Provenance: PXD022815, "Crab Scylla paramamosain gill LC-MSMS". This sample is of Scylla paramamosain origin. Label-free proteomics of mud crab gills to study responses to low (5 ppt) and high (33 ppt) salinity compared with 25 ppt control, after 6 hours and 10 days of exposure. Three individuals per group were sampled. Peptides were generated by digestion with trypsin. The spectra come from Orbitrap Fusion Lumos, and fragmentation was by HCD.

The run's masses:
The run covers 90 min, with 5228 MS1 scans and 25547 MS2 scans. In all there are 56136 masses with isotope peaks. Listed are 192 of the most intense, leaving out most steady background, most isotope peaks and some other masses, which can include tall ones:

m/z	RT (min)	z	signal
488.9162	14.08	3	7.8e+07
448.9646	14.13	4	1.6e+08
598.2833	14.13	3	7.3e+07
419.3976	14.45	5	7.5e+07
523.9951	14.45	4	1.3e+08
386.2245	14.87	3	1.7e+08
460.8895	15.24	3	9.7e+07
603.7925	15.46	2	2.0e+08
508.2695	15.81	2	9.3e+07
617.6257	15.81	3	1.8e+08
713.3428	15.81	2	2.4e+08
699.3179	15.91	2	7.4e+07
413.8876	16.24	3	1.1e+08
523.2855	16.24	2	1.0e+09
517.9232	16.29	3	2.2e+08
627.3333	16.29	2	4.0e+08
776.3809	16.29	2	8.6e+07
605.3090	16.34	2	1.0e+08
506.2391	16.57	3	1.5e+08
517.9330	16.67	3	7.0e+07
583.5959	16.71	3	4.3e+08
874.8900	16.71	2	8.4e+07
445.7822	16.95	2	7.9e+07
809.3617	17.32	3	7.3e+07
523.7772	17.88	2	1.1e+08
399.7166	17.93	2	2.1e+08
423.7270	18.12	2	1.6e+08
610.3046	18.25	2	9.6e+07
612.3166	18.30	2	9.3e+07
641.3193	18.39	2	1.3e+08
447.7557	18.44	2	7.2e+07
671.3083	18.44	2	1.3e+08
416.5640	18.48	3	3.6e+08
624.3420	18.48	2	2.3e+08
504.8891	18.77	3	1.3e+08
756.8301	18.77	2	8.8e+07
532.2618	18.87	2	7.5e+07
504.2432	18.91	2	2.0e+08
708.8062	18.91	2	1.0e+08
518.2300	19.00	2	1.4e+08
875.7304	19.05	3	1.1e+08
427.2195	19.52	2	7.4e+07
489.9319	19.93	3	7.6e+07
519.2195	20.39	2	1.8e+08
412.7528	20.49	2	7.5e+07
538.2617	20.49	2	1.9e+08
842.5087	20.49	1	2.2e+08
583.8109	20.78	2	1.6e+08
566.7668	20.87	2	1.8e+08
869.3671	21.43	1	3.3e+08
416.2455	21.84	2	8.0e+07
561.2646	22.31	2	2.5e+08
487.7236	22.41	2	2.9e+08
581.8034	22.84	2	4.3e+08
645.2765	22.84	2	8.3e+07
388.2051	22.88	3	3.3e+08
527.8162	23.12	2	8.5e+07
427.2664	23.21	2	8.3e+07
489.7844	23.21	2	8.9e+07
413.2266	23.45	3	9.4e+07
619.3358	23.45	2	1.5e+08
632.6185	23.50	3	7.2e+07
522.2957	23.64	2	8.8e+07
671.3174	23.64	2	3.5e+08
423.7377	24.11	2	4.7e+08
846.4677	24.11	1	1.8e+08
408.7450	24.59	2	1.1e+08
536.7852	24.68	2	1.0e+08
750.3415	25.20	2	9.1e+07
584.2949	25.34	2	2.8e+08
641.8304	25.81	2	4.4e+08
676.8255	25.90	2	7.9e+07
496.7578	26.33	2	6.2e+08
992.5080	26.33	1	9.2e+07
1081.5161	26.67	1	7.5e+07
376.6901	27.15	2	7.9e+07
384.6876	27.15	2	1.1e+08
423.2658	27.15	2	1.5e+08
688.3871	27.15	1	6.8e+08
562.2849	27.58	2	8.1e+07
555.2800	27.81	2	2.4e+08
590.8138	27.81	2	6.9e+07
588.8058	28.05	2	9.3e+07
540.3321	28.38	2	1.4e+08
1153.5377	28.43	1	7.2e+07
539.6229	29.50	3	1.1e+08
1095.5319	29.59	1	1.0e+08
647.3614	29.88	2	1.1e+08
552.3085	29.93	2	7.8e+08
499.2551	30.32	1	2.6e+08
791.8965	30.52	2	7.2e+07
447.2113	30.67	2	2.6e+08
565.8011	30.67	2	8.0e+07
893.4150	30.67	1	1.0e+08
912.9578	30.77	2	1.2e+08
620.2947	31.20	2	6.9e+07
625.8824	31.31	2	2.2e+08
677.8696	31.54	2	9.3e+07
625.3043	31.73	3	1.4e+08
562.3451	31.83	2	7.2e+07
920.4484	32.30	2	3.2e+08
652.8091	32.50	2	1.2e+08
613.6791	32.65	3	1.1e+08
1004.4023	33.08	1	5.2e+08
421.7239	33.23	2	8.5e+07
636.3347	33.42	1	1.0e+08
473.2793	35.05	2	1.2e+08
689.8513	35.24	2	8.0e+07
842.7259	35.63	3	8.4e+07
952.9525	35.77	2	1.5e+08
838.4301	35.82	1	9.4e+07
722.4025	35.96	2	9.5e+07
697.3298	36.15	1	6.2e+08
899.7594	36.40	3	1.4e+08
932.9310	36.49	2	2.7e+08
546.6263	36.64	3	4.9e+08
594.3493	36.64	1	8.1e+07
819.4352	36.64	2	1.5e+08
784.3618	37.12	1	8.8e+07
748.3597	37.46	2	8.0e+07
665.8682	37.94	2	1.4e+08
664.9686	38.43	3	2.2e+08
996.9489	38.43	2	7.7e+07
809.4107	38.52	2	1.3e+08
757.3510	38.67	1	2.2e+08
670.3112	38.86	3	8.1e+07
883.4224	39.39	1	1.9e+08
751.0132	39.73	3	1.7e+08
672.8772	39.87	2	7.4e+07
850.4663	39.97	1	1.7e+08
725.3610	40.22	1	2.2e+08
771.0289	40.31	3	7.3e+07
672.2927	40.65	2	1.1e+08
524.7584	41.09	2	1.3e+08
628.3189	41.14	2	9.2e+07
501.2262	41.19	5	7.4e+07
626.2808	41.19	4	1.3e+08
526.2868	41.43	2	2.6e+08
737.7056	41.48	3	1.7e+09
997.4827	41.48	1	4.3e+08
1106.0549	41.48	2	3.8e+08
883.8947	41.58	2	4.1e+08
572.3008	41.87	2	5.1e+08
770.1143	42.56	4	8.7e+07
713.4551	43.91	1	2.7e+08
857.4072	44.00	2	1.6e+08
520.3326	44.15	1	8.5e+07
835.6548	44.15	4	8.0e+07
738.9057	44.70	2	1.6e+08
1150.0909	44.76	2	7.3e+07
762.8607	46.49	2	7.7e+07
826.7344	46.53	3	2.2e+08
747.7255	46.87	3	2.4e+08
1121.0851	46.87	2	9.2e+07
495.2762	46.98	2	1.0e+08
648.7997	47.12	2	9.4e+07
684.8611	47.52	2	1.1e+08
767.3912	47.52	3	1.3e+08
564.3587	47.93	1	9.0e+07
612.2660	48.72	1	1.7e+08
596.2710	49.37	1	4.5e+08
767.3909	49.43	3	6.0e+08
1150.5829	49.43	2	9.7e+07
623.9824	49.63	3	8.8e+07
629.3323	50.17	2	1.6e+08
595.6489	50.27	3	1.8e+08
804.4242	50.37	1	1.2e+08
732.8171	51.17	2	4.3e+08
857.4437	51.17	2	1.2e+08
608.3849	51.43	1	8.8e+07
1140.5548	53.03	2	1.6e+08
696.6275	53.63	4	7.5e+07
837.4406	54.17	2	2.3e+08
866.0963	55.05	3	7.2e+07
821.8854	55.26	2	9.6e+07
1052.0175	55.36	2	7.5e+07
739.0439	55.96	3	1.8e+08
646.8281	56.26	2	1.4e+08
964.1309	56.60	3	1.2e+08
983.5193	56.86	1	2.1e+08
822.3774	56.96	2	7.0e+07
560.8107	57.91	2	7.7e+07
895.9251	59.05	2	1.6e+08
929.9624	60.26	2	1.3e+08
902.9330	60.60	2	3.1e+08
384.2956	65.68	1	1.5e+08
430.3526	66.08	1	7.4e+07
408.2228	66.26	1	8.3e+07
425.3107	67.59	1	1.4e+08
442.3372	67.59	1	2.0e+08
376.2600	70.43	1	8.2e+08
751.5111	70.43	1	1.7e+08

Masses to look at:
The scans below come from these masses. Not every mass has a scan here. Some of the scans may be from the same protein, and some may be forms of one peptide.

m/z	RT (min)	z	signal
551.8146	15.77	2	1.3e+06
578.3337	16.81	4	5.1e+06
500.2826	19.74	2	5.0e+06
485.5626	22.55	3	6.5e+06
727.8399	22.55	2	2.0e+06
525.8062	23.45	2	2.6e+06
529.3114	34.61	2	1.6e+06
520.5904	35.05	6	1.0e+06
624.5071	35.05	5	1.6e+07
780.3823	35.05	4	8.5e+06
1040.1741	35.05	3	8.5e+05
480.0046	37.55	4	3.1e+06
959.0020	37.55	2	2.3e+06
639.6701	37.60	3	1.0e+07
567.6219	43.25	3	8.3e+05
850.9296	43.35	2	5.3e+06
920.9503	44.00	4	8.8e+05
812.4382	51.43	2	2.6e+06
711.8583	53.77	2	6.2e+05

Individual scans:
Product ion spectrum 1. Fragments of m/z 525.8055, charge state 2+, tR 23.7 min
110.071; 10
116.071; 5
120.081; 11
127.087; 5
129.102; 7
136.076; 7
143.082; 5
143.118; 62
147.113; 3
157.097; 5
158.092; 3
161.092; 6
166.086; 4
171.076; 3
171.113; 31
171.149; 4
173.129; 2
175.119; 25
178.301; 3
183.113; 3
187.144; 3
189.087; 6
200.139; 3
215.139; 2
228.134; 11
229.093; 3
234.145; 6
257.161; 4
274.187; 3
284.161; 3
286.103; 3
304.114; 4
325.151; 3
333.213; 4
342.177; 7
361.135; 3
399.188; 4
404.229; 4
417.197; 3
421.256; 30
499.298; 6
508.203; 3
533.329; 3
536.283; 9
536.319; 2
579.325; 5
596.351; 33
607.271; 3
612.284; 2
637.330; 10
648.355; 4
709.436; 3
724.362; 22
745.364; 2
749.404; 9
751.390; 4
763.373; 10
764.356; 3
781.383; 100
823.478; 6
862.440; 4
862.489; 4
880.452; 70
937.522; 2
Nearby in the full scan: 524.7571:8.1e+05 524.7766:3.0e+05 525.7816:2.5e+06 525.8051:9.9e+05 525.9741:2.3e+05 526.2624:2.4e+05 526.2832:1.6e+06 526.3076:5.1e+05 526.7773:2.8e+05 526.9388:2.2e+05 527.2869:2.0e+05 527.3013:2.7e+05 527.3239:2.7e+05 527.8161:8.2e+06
Ion assignments: 175.119 -> y1; 596.351 -> y5; 709.436 -> y6; 823.478 -> y8; 171.113 -> b2; 228.134 -> b3; 342.177 -> b5; 158.092 -> y1-NH3; 579.325 -> y5-NH3; 143.118 -> a2; 200.139 -> a3
Suggested sequence: AVGGGLLPNPR
Assignment confidence: moderate

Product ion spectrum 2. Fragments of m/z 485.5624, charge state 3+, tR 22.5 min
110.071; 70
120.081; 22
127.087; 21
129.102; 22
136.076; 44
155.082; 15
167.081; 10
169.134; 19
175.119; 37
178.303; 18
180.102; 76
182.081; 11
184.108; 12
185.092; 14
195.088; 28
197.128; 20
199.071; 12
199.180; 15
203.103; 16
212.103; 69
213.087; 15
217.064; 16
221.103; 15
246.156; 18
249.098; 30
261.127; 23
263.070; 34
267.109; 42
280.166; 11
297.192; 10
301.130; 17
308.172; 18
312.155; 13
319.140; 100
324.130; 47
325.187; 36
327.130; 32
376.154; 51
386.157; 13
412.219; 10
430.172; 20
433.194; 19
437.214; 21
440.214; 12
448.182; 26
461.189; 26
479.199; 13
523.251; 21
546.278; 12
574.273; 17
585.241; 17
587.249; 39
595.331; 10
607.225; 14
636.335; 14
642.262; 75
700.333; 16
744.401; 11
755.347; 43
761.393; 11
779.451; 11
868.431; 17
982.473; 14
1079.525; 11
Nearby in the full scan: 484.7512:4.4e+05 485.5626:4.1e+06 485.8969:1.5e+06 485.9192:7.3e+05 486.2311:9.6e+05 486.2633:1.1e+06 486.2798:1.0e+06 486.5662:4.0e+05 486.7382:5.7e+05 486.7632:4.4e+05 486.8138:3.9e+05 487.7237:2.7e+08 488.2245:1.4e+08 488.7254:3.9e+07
Ion assignments: 182.081 -> y1; 319.140 -> y2; 448.182 -> y3; 585.241 -> y4; 642.262 -> y5; 755.347 -> y6; 868.431 -> y7; 982.473 -> y8; 1079.525 -> y9; 261.127 -> b2; 376.154 -> b3; 587.249 -> b5; 700.333 -> b6; 301.130 -> y2-H2O; 430.172 -> y3-H2O; 197.128 -> b2-CH4SO; 312.155 -> b3-CH4SO; 523.251 -> b5-CH4SO; 636.335 -> b6-CH4SO; 308.172 -> int. IGH; 324.130 -> int. GHE; 325.187 -> int. PNI; 327.130 -> int. DPN; 437.214 -> int. IGHE; 440.214 -> int. DPNI; 461.189 -> int. GHEH; 110.071 -> immonium H; 136.076 -> immonium Y
Suggested sequence: IM[Oxidation]DPNIIGHEHY
Assignment confidence: very high

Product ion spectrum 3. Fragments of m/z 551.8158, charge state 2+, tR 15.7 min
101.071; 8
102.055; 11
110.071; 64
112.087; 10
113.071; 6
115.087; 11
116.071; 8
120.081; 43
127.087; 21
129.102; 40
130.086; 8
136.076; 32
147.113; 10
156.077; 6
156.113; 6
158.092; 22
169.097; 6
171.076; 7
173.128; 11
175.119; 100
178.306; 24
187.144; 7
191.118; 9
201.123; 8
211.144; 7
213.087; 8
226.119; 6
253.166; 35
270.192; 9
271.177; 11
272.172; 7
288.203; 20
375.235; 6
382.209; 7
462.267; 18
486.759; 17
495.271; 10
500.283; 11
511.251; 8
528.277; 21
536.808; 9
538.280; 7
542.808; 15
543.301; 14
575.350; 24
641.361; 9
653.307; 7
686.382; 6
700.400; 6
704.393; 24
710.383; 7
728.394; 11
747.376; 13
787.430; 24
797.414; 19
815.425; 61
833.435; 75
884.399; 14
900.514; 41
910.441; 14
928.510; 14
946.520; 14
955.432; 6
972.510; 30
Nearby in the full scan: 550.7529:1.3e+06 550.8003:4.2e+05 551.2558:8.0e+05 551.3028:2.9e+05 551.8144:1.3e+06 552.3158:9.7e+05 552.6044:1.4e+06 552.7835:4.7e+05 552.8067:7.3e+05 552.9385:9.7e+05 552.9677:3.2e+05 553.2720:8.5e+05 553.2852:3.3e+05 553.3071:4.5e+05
Ion assignments: 175.119 -> y1; 288.203 -> y2; 375.235 -> y3; 462.267 -> y4; 575.350 -> y5; 704.393 -> y6; 833.435 -> y7; 495.271 -> y8++; 270.192 -> b2; 528.277 -> b4; 641.361 -> b5; 728.394 -> b6; 815.425 -> b7; 928.510 -> b8; 158.092 -> y1-NH3; 271.177 -> y2-NH3; 686.382 -> y6-H2O; 972.510 -> y8-NH3; 486.759 -> y8-NH3++; 253.166 -> b2-NH3; 382.209 -> b3-NH3; 511.251 -> b4-NH3; 710.383 -> b6-H2O; 797.414 -> b7-H2O; 500.283 -> a4; 700.400 -> a6; 787.430 -> a7; 900.514 -> a8; 542.808 -> prec-H2O++; 543.301 -> prec-NH3++; 173.128 -> int. IS-CO; 201.123 -> int. IS; 102.055 -> immonium E; 112.087 -> immonium R-NH3
Suggested sequence: LREEISSLR
Assignment confidence: very high

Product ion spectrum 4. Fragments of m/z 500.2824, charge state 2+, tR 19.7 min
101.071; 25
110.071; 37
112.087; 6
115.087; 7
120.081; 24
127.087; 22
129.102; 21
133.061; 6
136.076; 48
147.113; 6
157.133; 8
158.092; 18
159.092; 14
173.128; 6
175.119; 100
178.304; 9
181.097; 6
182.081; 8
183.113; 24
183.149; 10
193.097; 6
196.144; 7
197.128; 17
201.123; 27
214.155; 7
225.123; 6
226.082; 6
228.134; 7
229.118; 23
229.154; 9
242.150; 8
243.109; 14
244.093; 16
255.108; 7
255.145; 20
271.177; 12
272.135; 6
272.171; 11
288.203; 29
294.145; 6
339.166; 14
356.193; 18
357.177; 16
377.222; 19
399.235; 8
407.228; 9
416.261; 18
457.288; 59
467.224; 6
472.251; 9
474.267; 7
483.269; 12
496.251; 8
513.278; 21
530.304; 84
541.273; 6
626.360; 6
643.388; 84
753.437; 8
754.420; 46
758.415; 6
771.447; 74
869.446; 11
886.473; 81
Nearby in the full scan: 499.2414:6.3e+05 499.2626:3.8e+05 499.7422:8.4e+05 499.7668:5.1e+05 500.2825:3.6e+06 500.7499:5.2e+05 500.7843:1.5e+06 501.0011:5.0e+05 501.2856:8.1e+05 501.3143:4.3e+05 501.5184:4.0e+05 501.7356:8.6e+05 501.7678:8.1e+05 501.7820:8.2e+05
Ion assignments: 175.119 -> y1; 288.203 -> y2; 416.261 -> y3; 530.304 -> y4; 643.388 -> y5; 771.447 -> y6; 229.118 -> b2; 357.177 -> b3; 158.092 -> y1-NH3; 271.177 -> y2-NH3; 399.235 -> y3-NH3; 513.278 -> y4-NH3; 626.360 -> y5-NH3; 754.420 -> y6-NH3; 339.166 -> b3-H2O; 201.123 -> a2; 214.155 -> int. QL-CO; 228.134 -> int. LN; 242.150 -> int. QL; 243.109 -> int. NQ; 356.193 -> int. QLN; 101.071 -> immonium Q; 112.087 -> immonium R-NH3
Suggested sequence: VEQLNQLR
Assignment confidence: high

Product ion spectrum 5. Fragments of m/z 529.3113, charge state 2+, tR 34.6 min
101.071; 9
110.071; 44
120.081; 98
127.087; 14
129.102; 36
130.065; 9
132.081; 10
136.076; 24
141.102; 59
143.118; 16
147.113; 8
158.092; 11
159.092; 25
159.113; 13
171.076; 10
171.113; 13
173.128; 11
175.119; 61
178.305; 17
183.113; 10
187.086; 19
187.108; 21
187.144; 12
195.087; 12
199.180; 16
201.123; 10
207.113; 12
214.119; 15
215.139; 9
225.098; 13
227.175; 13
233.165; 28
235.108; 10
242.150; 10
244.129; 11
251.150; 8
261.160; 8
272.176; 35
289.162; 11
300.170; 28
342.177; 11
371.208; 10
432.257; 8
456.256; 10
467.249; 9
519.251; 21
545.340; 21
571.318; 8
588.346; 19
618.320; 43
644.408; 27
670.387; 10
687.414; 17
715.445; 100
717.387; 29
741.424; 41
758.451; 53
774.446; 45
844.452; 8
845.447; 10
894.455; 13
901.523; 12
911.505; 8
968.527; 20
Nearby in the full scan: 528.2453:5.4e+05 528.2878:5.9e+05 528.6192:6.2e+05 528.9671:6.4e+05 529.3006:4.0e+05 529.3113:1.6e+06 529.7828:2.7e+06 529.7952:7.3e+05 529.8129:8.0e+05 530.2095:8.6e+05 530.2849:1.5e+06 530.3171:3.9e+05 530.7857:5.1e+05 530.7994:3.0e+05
Ion assignments: 175.119 -> y1; 588.346 -> y4; 687.414 -> y5; 758.451 -> y6; 300.170 -> b2; 371.208 -> b3; 158.092 -> y1-NH3; 571.318 -> y4-NH3; 670.387 -> y5-NH3; 741.424 -> y6-NH3; 272.176 -> a2; 159.092 -> immonium W
Suggested sequence: LWAVIK[Carbamyl]ER
Assignment confidence: moderate

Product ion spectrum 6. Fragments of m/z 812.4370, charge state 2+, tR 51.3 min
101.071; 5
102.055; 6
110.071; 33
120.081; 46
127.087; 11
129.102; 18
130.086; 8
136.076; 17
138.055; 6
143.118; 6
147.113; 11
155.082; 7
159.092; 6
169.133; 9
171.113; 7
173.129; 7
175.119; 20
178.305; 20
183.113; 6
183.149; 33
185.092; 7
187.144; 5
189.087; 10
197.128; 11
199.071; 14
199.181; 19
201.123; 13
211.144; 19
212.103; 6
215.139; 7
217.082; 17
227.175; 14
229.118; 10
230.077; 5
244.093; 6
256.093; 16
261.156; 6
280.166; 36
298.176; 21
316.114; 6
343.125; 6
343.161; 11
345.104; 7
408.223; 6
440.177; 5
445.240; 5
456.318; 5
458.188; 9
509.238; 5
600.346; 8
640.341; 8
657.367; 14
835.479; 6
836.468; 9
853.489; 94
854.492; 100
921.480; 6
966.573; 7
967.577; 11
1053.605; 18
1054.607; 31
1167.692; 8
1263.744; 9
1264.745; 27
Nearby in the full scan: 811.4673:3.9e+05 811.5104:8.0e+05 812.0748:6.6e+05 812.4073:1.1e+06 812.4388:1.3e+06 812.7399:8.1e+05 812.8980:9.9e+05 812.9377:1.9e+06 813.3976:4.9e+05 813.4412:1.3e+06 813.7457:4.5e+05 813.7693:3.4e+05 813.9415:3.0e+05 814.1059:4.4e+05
Ion assignments: 175.119 -> y1; 600.346 -> y6; 657.367 -> y7; 853.489 -> y9; 966.573 -> y10; 1053.605 -> y11; 1263.744 -> y13; 217.082 -> b2; 458.188 -> b5; 640.341 -> y7-NH3; 835.479 -> y9-H2O; 836.468 -> y9-NH3; 199.071 -> b2-H2O; 256.093 -> b3-H2O; 343.125 -> b4-H2O; 440.177 -> b5-H2O; 189.087 -> a2; 212.103 -> int. GPG; 280.166 -> int. SPI-H2O; 298.176 -> int. SPI; 343.161 -> int. TGSP; 408.223 -> int. PVGPG; 854.492 -> y9 isotope
Suggested sequence: DTGSPISIPVGPGTLGR
Assignment confidence: very high

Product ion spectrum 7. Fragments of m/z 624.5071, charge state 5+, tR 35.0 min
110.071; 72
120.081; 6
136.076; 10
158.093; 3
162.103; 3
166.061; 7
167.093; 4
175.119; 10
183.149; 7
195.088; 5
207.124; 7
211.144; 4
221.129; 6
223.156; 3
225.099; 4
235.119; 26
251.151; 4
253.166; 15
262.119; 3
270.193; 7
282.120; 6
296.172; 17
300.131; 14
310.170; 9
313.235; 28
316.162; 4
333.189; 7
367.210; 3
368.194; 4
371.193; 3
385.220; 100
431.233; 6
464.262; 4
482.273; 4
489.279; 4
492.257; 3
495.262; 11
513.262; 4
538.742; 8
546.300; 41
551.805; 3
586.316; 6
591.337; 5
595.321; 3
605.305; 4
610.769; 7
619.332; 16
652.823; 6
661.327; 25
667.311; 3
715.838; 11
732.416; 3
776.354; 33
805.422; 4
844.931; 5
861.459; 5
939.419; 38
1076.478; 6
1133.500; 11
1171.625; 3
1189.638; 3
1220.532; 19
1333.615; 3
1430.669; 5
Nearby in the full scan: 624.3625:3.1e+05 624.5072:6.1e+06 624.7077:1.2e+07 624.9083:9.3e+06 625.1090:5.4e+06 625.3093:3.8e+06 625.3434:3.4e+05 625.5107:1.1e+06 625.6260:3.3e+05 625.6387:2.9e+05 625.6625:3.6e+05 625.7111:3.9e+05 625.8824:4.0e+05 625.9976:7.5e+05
Ion assignments: 175.119 -> y1; 333.189 -> y3; 489.279 -> y5; 546.300 -> y6; 661.327 -> y7; 776.354 -> y8; 939.419 -> y9; 1076.478 -> y10; 538.742 -> y10++; 1133.500 -> y11; 1220.532 -> y12; 610.769 -> y12++; 1333.615 -> y13; 667.311 -> y13++; 1430.669 -> y14; 715.838 -> y14++; 270.193 -> b2; 385.220 -> b3; 482.273 -> b4; 619.332 -> b5; 310.170 -> b5++; 732.416 -> b6; 861.459 -> b7; 431.233 -> b7++; 495.262 -> b8++; 551.805 -> b9++; 1189.638 -> b10; 595.321 -> b10++; 844.931 -> b14++; 158.093 -> y1-NH3; 316.162 -> y3-NH3; 253.166 -> b2-NH3; 367.210 -> b3-H2O; 368.194 -> b3-NH3; 464.262 -> b4-H2O; 1171.625 -> b10-H2O; 586.316 -> b10-H2O++; 591.337 -> a5; 167.093 -> int. GH-CO; 183.149 -> int. PL-CO; 195.088 -> int. GH; 207.124 -> int. PH-CO; 211.144 -> int. PL; 223.156 -> int. HL-CO; 225.099 -> int. SH; 235.119 -> int. PH; 251.151 -> int. HL; 262.119 -> int. FN; 282.120 -> int. SGH; 371.193 -> int. LEQ; 492.257 -> int. PLSGH; 605.305 -> int. PHLEQ; 110.071 -> immonium H; 120.081 -> immonium F; 136.076 -> immonium Y
Suggested sequence: IRDPHLEQLSHTFNPLSGHYDDGGVSAR
Assignment confidence: very high

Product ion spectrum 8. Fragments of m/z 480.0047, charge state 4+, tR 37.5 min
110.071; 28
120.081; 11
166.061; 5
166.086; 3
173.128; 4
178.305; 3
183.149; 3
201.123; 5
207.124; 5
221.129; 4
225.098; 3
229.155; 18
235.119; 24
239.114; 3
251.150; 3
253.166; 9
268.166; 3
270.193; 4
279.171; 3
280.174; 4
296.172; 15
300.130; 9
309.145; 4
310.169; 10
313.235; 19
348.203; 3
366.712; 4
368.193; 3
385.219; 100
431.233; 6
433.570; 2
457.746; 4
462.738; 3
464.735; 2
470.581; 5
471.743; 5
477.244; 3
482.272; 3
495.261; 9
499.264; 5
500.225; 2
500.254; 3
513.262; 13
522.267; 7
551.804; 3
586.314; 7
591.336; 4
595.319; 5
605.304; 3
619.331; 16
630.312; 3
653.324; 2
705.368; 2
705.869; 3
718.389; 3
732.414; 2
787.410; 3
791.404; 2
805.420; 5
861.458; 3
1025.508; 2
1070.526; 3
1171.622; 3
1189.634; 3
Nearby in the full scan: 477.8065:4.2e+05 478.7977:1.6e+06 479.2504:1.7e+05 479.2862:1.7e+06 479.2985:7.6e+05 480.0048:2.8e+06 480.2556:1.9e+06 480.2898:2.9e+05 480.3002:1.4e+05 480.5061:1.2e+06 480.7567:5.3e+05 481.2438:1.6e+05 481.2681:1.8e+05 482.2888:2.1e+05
Compared with scan 7, the neutral mass is about 1201.51 Da lighter. The peaks in common include scan 7's b5++, b6, b7, b7++, b8++, b9++, b10 and b10++. Moved by the same mass: scan 7's y14 to 229.155 (y2 here).
Ion assignments: 229.155 -> y2; 270.193 -> b2; 385.219 -> b3; 482.272 -> b4; 619.331 -> b5; 310.169 -> b5++; 732.414 -> b6; 366.712 -> b6++; 861.458 -> b7; 431.233 -> b7++; 495.261 -> b8++; 551.804 -> b9++; 1189.634 -> b10; 595.319 -> b10++; 253.166 -> b2-NH3; 368.193 -> b3-NH3; 1171.622 -> b10-H2O; 586.314 -> b10-H2O++; 705.368 -> b12-H2O++; 591.336 -> a5; 173.128 -> int. LS-CO; 201.123 -> int. LS; 207.124 -> int. PH-CO; 225.098 -> int. SH; 235.119 -> int. PH; 239.114 -> int. HT; 251.150 -> int. HL; 348.203 -> int. PHL; 477.244 -> int. PHLE; 500.225 -> int. HTFN; 605.304 -> int. PHLEQ; 718.389 -> int. PHLEQL; 110.071 -> immonium H; 120.081 -> immonium F; 705.869 -> b12-H2O++ isotope
Suggested sequence: IRDPHLEQLSHTFNPL
Assignment confidence: very high

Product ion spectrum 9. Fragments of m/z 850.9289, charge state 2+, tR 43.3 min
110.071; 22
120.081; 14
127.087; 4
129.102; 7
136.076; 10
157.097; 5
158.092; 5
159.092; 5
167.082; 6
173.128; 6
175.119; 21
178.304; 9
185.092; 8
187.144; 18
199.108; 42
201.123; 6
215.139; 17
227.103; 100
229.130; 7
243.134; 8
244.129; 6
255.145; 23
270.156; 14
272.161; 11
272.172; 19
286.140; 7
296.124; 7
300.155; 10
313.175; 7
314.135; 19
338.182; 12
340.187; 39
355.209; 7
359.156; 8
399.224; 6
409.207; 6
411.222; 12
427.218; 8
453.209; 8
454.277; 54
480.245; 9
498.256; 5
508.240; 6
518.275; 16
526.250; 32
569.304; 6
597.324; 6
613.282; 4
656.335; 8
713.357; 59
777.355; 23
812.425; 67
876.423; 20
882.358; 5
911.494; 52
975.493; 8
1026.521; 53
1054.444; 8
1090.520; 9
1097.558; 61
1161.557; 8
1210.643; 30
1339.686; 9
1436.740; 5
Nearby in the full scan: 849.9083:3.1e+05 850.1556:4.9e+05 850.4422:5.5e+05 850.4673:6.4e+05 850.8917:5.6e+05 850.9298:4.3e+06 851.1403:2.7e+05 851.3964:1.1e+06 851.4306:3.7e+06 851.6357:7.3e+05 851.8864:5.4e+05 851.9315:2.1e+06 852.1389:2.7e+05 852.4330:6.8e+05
Ion assignments: 175.119 -> y1; 272.172 -> y2; 518.275 -> y4; 777.355 -> y7; 876.423 -> y8; 975.493 -> y9; 1090.520 -> y10; 1161.557 -> y11; 201.123 -> b2; 427.218 -> b4; 158.092 -> y1-NH3; 255.145 -> y2-NH3; 355.209 -> y3-CH4SO; 454.277 -> y4-CH4SO; 569.304 -> y5-CH4SO; 656.335 -> y6-CH4SO; 713.357 -> y7-CH4SO; 812.425 -> y8-CH4SO; 911.494 -> y9-CH4SO; 1026.521 -> y10-CH4SO; 1097.558 -> y11-CH4SO; 1210.643 -> y12-CH4SO; 1339.686 -> y13-CH4SO; 1436.740 -> y14-CH4SO; 409.207 -> b4-H2O; 173.128 -> a2; 399.224 -> a4
Suggested sequence: LSPELADVVGSDVM[Oxidation]PR
Assignment confidence: very high

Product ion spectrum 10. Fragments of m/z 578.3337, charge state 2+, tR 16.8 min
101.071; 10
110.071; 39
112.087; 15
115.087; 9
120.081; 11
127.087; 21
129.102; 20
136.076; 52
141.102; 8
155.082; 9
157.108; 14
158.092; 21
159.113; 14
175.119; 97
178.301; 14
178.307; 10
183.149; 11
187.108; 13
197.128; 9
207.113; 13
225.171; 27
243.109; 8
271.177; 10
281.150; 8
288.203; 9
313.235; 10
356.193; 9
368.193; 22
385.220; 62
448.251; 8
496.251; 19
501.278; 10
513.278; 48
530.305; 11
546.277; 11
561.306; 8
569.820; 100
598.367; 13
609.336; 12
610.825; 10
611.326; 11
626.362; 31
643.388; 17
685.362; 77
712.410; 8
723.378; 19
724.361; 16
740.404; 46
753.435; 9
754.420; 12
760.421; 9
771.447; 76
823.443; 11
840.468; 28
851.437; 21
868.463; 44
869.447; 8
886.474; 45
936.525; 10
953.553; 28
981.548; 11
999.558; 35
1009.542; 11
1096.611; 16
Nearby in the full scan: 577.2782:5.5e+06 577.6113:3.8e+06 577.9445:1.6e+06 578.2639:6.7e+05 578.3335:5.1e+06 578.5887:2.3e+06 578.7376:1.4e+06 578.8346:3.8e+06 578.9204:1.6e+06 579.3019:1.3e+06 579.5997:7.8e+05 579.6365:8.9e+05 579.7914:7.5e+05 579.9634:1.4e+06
Ion assignments: 175.119 -> y1; 288.203 -> y2; 356.193 -> b4; 740.404 -> b7; 868.463 -> b8; 981.548 -> b9; 157.108 -> y1-H2O; 158.092 -> y1-NH3; 271.177 -> y2-NH3; 723.378 -> b7-NH3; 851.437 -> b8-NH3; 101.071 -> a2; 712.410 -> a7; 840.468 -> a8; 953.553 -> a9; 569.820 -> prec-NH3++; 385.220 -> int. VRE; 513.278 -> int. VREQ; 112.087 -> immonium R-NH3
Suggested sequence: GALNVREQLR
Assignment confidence: moderate

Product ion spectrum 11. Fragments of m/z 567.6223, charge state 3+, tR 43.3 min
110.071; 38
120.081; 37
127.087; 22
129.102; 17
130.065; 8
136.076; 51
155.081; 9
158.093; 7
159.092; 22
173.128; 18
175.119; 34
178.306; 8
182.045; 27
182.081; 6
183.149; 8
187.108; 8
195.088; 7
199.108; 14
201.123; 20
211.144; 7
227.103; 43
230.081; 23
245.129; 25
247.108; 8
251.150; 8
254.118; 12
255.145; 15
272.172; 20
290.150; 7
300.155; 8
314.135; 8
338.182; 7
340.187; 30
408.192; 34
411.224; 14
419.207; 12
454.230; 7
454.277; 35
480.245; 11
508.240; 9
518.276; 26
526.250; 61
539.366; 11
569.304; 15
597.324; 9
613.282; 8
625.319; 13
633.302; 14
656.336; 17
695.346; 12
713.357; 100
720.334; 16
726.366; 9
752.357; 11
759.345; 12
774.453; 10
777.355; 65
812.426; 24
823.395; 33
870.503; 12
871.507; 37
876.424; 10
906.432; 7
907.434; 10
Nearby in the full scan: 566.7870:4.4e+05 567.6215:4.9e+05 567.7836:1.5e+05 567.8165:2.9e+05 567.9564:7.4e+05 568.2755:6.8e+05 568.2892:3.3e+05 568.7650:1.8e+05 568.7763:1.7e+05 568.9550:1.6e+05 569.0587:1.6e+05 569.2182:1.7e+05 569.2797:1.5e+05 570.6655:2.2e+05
Same neutral mass as scan 9, at another charge and at about the same time. The peaks in common include that scan's b2, y1, y2, y4, y7 and y8.
Ion assignments: 175.119 -> y1; 272.172 -> y2; 419.207 -> y3; 518.276 -> y4; 633.302 -> y5; 720.334 -> y6; 777.355 -> y7; 876.424 -> y8; 201.123 -> b2; 726.366 -> b7; 158.093 -> y1-NH3; 255.145 -> y2-NH3; 454.277 -> y4-CH4SO; 569.304 -> y5-CH4SO; 656.336 -> y6-CH4SO; 713.357 -> y7-CH4SO; 759.345 -> y7-H2O; 812.426 -> y8-CH4SO; 173.128 -> a2; 300.155 -> int. LAD; 314.135 -> int. SPE; 340.187 -> int. PEL; 411.224 -> int. PELA; 526.250 -> int. PELAD; 625.319 -> int. PELADV
Suggested sequence: LSPELADVVGSDVM[Oxidation]PR
Assignment confidence: very high

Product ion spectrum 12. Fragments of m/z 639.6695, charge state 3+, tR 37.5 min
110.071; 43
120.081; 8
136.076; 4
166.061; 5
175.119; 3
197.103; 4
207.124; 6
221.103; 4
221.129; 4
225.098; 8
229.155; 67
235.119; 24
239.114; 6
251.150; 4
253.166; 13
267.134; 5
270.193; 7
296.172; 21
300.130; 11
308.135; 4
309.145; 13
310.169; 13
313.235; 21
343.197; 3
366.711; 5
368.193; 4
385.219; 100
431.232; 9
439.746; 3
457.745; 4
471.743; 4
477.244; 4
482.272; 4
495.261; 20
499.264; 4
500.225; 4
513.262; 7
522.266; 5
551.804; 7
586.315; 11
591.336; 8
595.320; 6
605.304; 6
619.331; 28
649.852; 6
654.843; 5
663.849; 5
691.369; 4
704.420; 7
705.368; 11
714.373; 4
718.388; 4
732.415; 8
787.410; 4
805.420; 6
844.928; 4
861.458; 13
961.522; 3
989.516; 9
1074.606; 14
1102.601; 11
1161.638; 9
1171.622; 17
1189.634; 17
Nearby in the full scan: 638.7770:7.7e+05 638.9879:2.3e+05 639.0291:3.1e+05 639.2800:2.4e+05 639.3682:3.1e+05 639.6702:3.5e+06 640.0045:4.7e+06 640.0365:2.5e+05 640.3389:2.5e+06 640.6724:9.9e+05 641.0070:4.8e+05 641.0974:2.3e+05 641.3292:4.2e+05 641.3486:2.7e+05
The same neutral mass as scan 8, at another charge and at about the same time. Recurring here: that scan's b6++, b7, b7++, b8++, b9++, b10, b10++ and y2.
Ion assignments: 229.155 -> y2; 343.197 -> y3; 270.193 -> b2; 385.219 -> b3; 482.272 -> b4; 619.331 -> b5; 310.169 -> b5++; 732.415 -> b6; 366.711 -> b6++; 861.458 -> b7; 431.232 -> b7++; 989.516 -> b8; 495.261 -> b8++; 1102.601 -> b9; 551.804 -> b9++; 1189.634 -> b10; 595.320 -> b10++; 663.849 -> b11++; 714.373 -> b12++; 844.928 -> b14++; 253.166 -> b2-NH3; 368.193 -> b3-NH3; 1171.622 -> b10-H2O; 586.315 -> b10-H2O++; 654.843 -> b11-H2O++; 705.368 -> b12-H2O++; 591.336 -> a5; 704.420 -> a6; 961.522 -> a8; 1074.606 -> a9; 1161.638 -> a10; 197.103 -> int. SH-CO; 207.124 -> int. PH-CO; 221.103 -> int. HT-H2O; 225.098 -> int. SH; 235.119 -> int. PH; 239.114 -> int. HT; 251.150 -> int. HL; 477.244 -> int. PHLE; 500.225 -> int. HTFN; 605.304 -> int. PHLEQ; 718.388 -> int. PHLEQL; 110.071 -> immonium H; 120.081 -> immonium F
Suggested sequence: IRDPHLEQLSHTFNPL
Assignment confidence: very high

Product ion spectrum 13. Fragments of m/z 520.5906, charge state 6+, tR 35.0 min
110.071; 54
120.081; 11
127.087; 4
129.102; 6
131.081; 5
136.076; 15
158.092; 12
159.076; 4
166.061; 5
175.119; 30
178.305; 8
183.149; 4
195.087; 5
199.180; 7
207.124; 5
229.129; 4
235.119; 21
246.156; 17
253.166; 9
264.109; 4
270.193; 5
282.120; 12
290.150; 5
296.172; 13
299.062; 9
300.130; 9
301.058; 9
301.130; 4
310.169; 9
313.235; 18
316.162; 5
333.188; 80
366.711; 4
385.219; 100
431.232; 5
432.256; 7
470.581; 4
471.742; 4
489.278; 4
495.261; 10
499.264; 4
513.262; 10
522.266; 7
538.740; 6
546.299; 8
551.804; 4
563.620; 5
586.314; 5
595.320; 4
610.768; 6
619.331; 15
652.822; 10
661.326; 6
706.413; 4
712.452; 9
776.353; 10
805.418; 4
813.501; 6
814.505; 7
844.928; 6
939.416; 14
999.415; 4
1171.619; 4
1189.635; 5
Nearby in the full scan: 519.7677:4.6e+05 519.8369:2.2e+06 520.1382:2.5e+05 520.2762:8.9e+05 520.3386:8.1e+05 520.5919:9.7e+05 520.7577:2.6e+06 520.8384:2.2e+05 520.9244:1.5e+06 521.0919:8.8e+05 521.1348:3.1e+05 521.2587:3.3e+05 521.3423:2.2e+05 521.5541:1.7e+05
Same neutral mass as scan 7, in a different charge state and at about the same time. Shared peaks include that scan's y3, y5, y6, y7, y8, y9, y10++ and y12++.
Ion assignments: 175.119 -> y1; 246.156 -> y2; 333.188 -> y3; 432.256 -> y4; 489.278 -> y5; 546.299 -> y6; 661.326 -> y7; 776.353 -> y8; 939.416 -> y9; 538.740 -> y10++; 610.768 -> y12++; 270.193 -> b2; 385.219 -> b3; 619.331 -> b5; 310.169 -> b5++; 366.711 -> b6++; 431.232 -> b7++; 495.261 -> b8++; 551.804 -> b9++; 1189.635 -> b10; 595.320 -> b10++; 844.928 -> b14++; 563.620 -> b14+++; 158.092 -> y1-NH3; 229.129 -> y2-NH3; 316.162 -> y3-NH3; 253.166 -> b2-NH3; 127.087 -> b2-NH3++; 1171.619 -> b10-H2O; 586.314 -> b10-H2O++; 131.081 -> int. SA-CO; 159.076 -> int. SA; 195.087 -> int. GH; 207.124 -> int. PH-CO; 235.119 -> int. PH; 264.109 -> int. SGH-H2O; 282.120 -> int. SGH; 301.130 -> int. HY; 110.071 -> immonium H; 120.081 -> immonium F; 136.076 -> immonium Y
Suggested sequence: IRDPHLEQLSHTFNPLSGHYDDGGVSAR
Assignment confidence: very high

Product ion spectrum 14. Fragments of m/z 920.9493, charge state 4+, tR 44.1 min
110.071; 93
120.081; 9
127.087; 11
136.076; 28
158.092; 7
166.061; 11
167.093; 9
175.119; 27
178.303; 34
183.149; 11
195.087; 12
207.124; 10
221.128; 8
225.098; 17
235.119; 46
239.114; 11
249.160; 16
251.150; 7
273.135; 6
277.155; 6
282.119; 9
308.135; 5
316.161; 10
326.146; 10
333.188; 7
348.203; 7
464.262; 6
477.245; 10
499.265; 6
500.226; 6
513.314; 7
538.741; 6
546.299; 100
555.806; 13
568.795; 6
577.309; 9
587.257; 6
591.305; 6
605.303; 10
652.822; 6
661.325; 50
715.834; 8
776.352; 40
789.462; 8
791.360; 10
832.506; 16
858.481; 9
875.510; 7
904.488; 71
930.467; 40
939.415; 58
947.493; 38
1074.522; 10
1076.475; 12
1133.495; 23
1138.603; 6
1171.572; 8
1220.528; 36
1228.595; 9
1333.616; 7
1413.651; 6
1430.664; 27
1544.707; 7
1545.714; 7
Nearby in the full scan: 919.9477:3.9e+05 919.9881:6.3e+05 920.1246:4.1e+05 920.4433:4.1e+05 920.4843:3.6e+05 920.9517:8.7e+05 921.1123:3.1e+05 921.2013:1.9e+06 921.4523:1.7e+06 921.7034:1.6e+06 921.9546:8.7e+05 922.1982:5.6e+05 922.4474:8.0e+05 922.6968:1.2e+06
Ion assignments: 175.119 -> y1; 333.188 -> y3; 546.299 -> y6; 661.325 -> y7; 776.352 -> y8; 939.415 -> y9; 1076.475 -> y10; 538.741 -> y10++; 1133.495 -> y11; 1220.528 -> y12; 1333.616 -> y13; 1430.664 -> y14; 715.834 -> y14++; 1544.707 -> y15; 277.155 -> b2; 947.493 -> b7; 591.305 -> b9++; 158.092 -> y1-NH3; 316.161 -> y3-NH3; 930.467 -> b7-NH3; 249.160 -> a2; 167.093 -> int. GH-CO; 195.087 -> int. GH; 207.124 -> int. PH-CO; 225.098 -> int. SH; 235.119 -> int. PH; 239.114 -> int. HT; 251.150 -> int. HL; 282.119 -> int. SGH; 308.135 -> int. SHT-H2O; 326.146 -> int. SHT; 348.203 -> int. PHL; 477.245 -> int. PHLE; 500.226 -> int. HTFN; 605.303 -> int. PHLEQ; 110.071 -> immonium H; 120.081 -> immonium F; 136.076 -> immonium Y; 1545.714 -> y15 isotope
Suggested sequence: IYDK[Carbamyl]IRDPHLEQLSHTFNPLSGHYDDGGVSAR
Assignment confidence: very low

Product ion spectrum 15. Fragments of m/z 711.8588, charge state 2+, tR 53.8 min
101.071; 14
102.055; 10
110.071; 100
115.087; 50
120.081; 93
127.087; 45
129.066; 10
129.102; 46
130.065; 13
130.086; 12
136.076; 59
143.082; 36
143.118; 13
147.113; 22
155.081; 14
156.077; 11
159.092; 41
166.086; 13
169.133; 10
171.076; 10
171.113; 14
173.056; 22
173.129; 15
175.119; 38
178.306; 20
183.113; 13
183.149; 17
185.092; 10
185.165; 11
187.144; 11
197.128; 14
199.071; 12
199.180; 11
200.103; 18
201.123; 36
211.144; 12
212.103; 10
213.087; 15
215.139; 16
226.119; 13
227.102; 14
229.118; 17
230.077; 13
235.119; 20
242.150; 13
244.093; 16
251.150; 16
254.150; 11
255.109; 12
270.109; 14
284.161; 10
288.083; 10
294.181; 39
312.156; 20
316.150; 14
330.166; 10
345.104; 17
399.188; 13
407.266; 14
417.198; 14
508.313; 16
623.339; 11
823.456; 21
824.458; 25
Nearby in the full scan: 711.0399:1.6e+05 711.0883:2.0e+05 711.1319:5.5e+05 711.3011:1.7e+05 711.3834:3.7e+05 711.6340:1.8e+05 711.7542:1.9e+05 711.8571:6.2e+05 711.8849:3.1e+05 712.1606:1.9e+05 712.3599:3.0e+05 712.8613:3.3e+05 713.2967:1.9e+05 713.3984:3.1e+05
Ion assignments: 147.113 -> y1; 294.181 -> y2; 407.266 -> y3; 508.313 -> y4; 623.339 -> y5; 823.456 -> y7; 143.082 -> b2; 200.103 -> b3; 129.102 -> y1-H2O; 130.086 -> y1-NH3; 115.087 -> a2; 230.077 -> int. GDG; 244.093 -> int. AGD; 288.083 -> int. DGD; 312.156 -> int. LDT-H2O; 316.150 -> int. DIS; 330.166 -> int. LDT; 345.104 -> int. GDGD; 417.198 -> int. SLDT; 120.081 -> immonium F
Suggested sequence: AAGDGDISLDTLFK
Assignment confidence: very high

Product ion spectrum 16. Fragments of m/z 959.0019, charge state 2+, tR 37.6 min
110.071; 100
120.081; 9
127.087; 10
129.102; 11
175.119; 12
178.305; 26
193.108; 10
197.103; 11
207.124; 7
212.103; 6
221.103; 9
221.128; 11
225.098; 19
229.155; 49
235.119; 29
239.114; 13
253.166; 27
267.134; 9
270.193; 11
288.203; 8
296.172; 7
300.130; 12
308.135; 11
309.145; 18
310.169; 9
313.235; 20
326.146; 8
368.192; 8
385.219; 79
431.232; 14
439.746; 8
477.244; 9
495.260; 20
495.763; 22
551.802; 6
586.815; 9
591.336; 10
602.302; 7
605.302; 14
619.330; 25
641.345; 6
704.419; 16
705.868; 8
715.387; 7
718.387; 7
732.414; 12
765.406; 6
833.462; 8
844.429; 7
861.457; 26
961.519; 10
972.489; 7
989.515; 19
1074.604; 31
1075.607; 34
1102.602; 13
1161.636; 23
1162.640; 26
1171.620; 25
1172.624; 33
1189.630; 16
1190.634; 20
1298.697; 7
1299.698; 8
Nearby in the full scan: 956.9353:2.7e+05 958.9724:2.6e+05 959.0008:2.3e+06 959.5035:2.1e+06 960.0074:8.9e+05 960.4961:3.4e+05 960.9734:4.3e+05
The same neutral mass as scan 8, in a different charge state and at about the same time. The peaks in common include that scan's b3, b5, b6, b7, b8++, b9++, b10 and y2.
Ion assignments: 229.155 -> y2; 270.193 -> b2; 385.219 -> b3; 619.330 -> b5; 732.414 -> b6; 861.457 -> b7; 989.515 -> b8; 495.260 -> b8++; 1102.602 -> b9; 551.802 -> b9++; 1189.630 -> b10; 253.166 -> b2-NH3; 368.192 -> b3-NH3; 602.302 -> b5-NH3; 715.387 -> b6-NH3; 844.429 -> b7-NH3; 972.489 -> b8-NH3; 1171.620 -> b10-H2O; 591.336 -> a5; 704.419 -> a6; 833.462 -> a7; 961.519 -> a8; 1074.604 -> a9; 1161.636 -> a10; 197.103 -> int. SH-CO; 207.124 -> int. PH-CO; 212.103 -> int. NP; 221.103 -> int. HT-H2O; 225.098 -> int. SH; 235.119 -> int. PH; 239.114 -> int. HT; 308.135 -> int. SHT-H2O; 326.146 -> int. SHT; 477.244 -> int. PHLE; 605.302 -> int. PHLEQ; 718.387 -> int. PHLEQL; 110.071 -> immonium H; 120.081 -> immonium F; 495.763 -> b8++ isotope; 1075.607 -> a9 isotope; 1162.640 -> a10 isotope; 1172.624 -> b10-H2O isotope; 1190.634 -> b10 isotope
Suggested sequence: IRDPHLEQLSHTFNPL
Assignment confidence: very high

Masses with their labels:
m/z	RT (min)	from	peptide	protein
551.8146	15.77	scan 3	LREEISSLR	MSP domain-containing protein (A0AAW0T2V0)
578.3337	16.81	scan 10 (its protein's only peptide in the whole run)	GALNVREQLR (uncertain)	Uncharacterized protein (A0AAW0UFS6), if the peptide is right (rests on one peptide)
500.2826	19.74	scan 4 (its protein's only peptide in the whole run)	VEQLNQLR	Septin-type G domain-containing protein (A0AAW0TNP1) (rests on one peptide)
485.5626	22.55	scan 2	IM[Oxidation]DPNIIGHEHY	ATP synthase subunit beta (A0AAW0TPS3)
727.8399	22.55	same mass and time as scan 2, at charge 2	IM[Oxidation]DPNIIGHEHY	ATP synthase subunit beta (A0AAW0TPS3)
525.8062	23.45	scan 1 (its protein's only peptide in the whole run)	AVGGGLLPNPR (uncertain)	Uncharacterized protein (A0AAW0TVV2), if the peptide is right (rests on one peptide)
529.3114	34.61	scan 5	LWAVIK[Carbamyl]ER (uncertain)	Upstream activation factor subunit spp27 (A0AAW0TJD5), if the peptide is right
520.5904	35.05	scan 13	IRDPHLEQLSHTFNPLSGHYDDGGVSAR	Tyrosinase copper-binding domain-containing protein (A0AAW0T582)
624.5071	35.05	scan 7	IRDPHLEQLSHTFNPLSGHYDDGGVSAR	Tyrosinase copper-binding domain-containing protein (A0AAW0T582)
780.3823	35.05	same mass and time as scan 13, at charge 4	IRDPHLEQLSHTFNPLSGHYDDGGVSAR	Tyrosinase copper-binding domain-containing protein (A0AAW0T582)
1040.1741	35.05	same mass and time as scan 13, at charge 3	IRDPHLEQLSHTFNPLSGHYDDGGVSAR	Tyrosinase copper-binding domain-containing protein (A0AAW0T582)
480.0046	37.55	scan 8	IRDPHLEQLSHTFNPL	Tyrosinase copper-binding domain-containing protein (A0AAW0T582)
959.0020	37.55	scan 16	IRDPHLEQLSHTFNPL	Tyrosinase copper-binding domain-containing protein (A0AAW0T582)
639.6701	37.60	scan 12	IRDPHLEQLSHTFNPL	Tyrosinase copper-binding domain-containing protein (A0AAW0T582)
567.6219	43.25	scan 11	LSPELADVVGSDVM[Oxidation]PR	Upstream activation factor subunit spp27 (A0AAW0TJD5)
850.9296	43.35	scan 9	LSPELADVVGSDVM[Oxidation]PR	Upstream activation factor subunit spp27 (A0AAW0TJD5)
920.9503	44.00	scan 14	IYDK[Carbamyl]IRDPHLEQLSHTFNPLSGHYDDGGVSAR (only a guess)	Tyrosinase copper-binding domain-containing protein (A0AAW0T582), if the peptide is right
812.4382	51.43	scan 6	DTGSPISIPVGPGTLGR	ATP synthase subunit beta (A0AAW0TPS3)
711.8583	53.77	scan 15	AAGDGDISLDTLFK	MSP domain-containing protein (A0AAW0T2V0)

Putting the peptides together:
- Scans 2 and 6: 2 peptides of ATP synthase subunit beta (O3P69_008867, A0AAW0TPS3). These scans cover residues 124-140 and 404-415 of its 525 residues.
- Scans 3 and 15: 2 peptides of MSP domain-containing protein (O3P69_018626, A0AAW0T2V0). These scans cover residues 95-108 and 174-182 of its 241 residues.
- Scans 7, 8, 12, 13 and 16: 2 peptides of Tyrosinase copper-binding domain-containing protein (O3P69_015363, A0AAW0T582). These scans cover residues 49-76 of its 676 residues. Scan 14 may belong here too.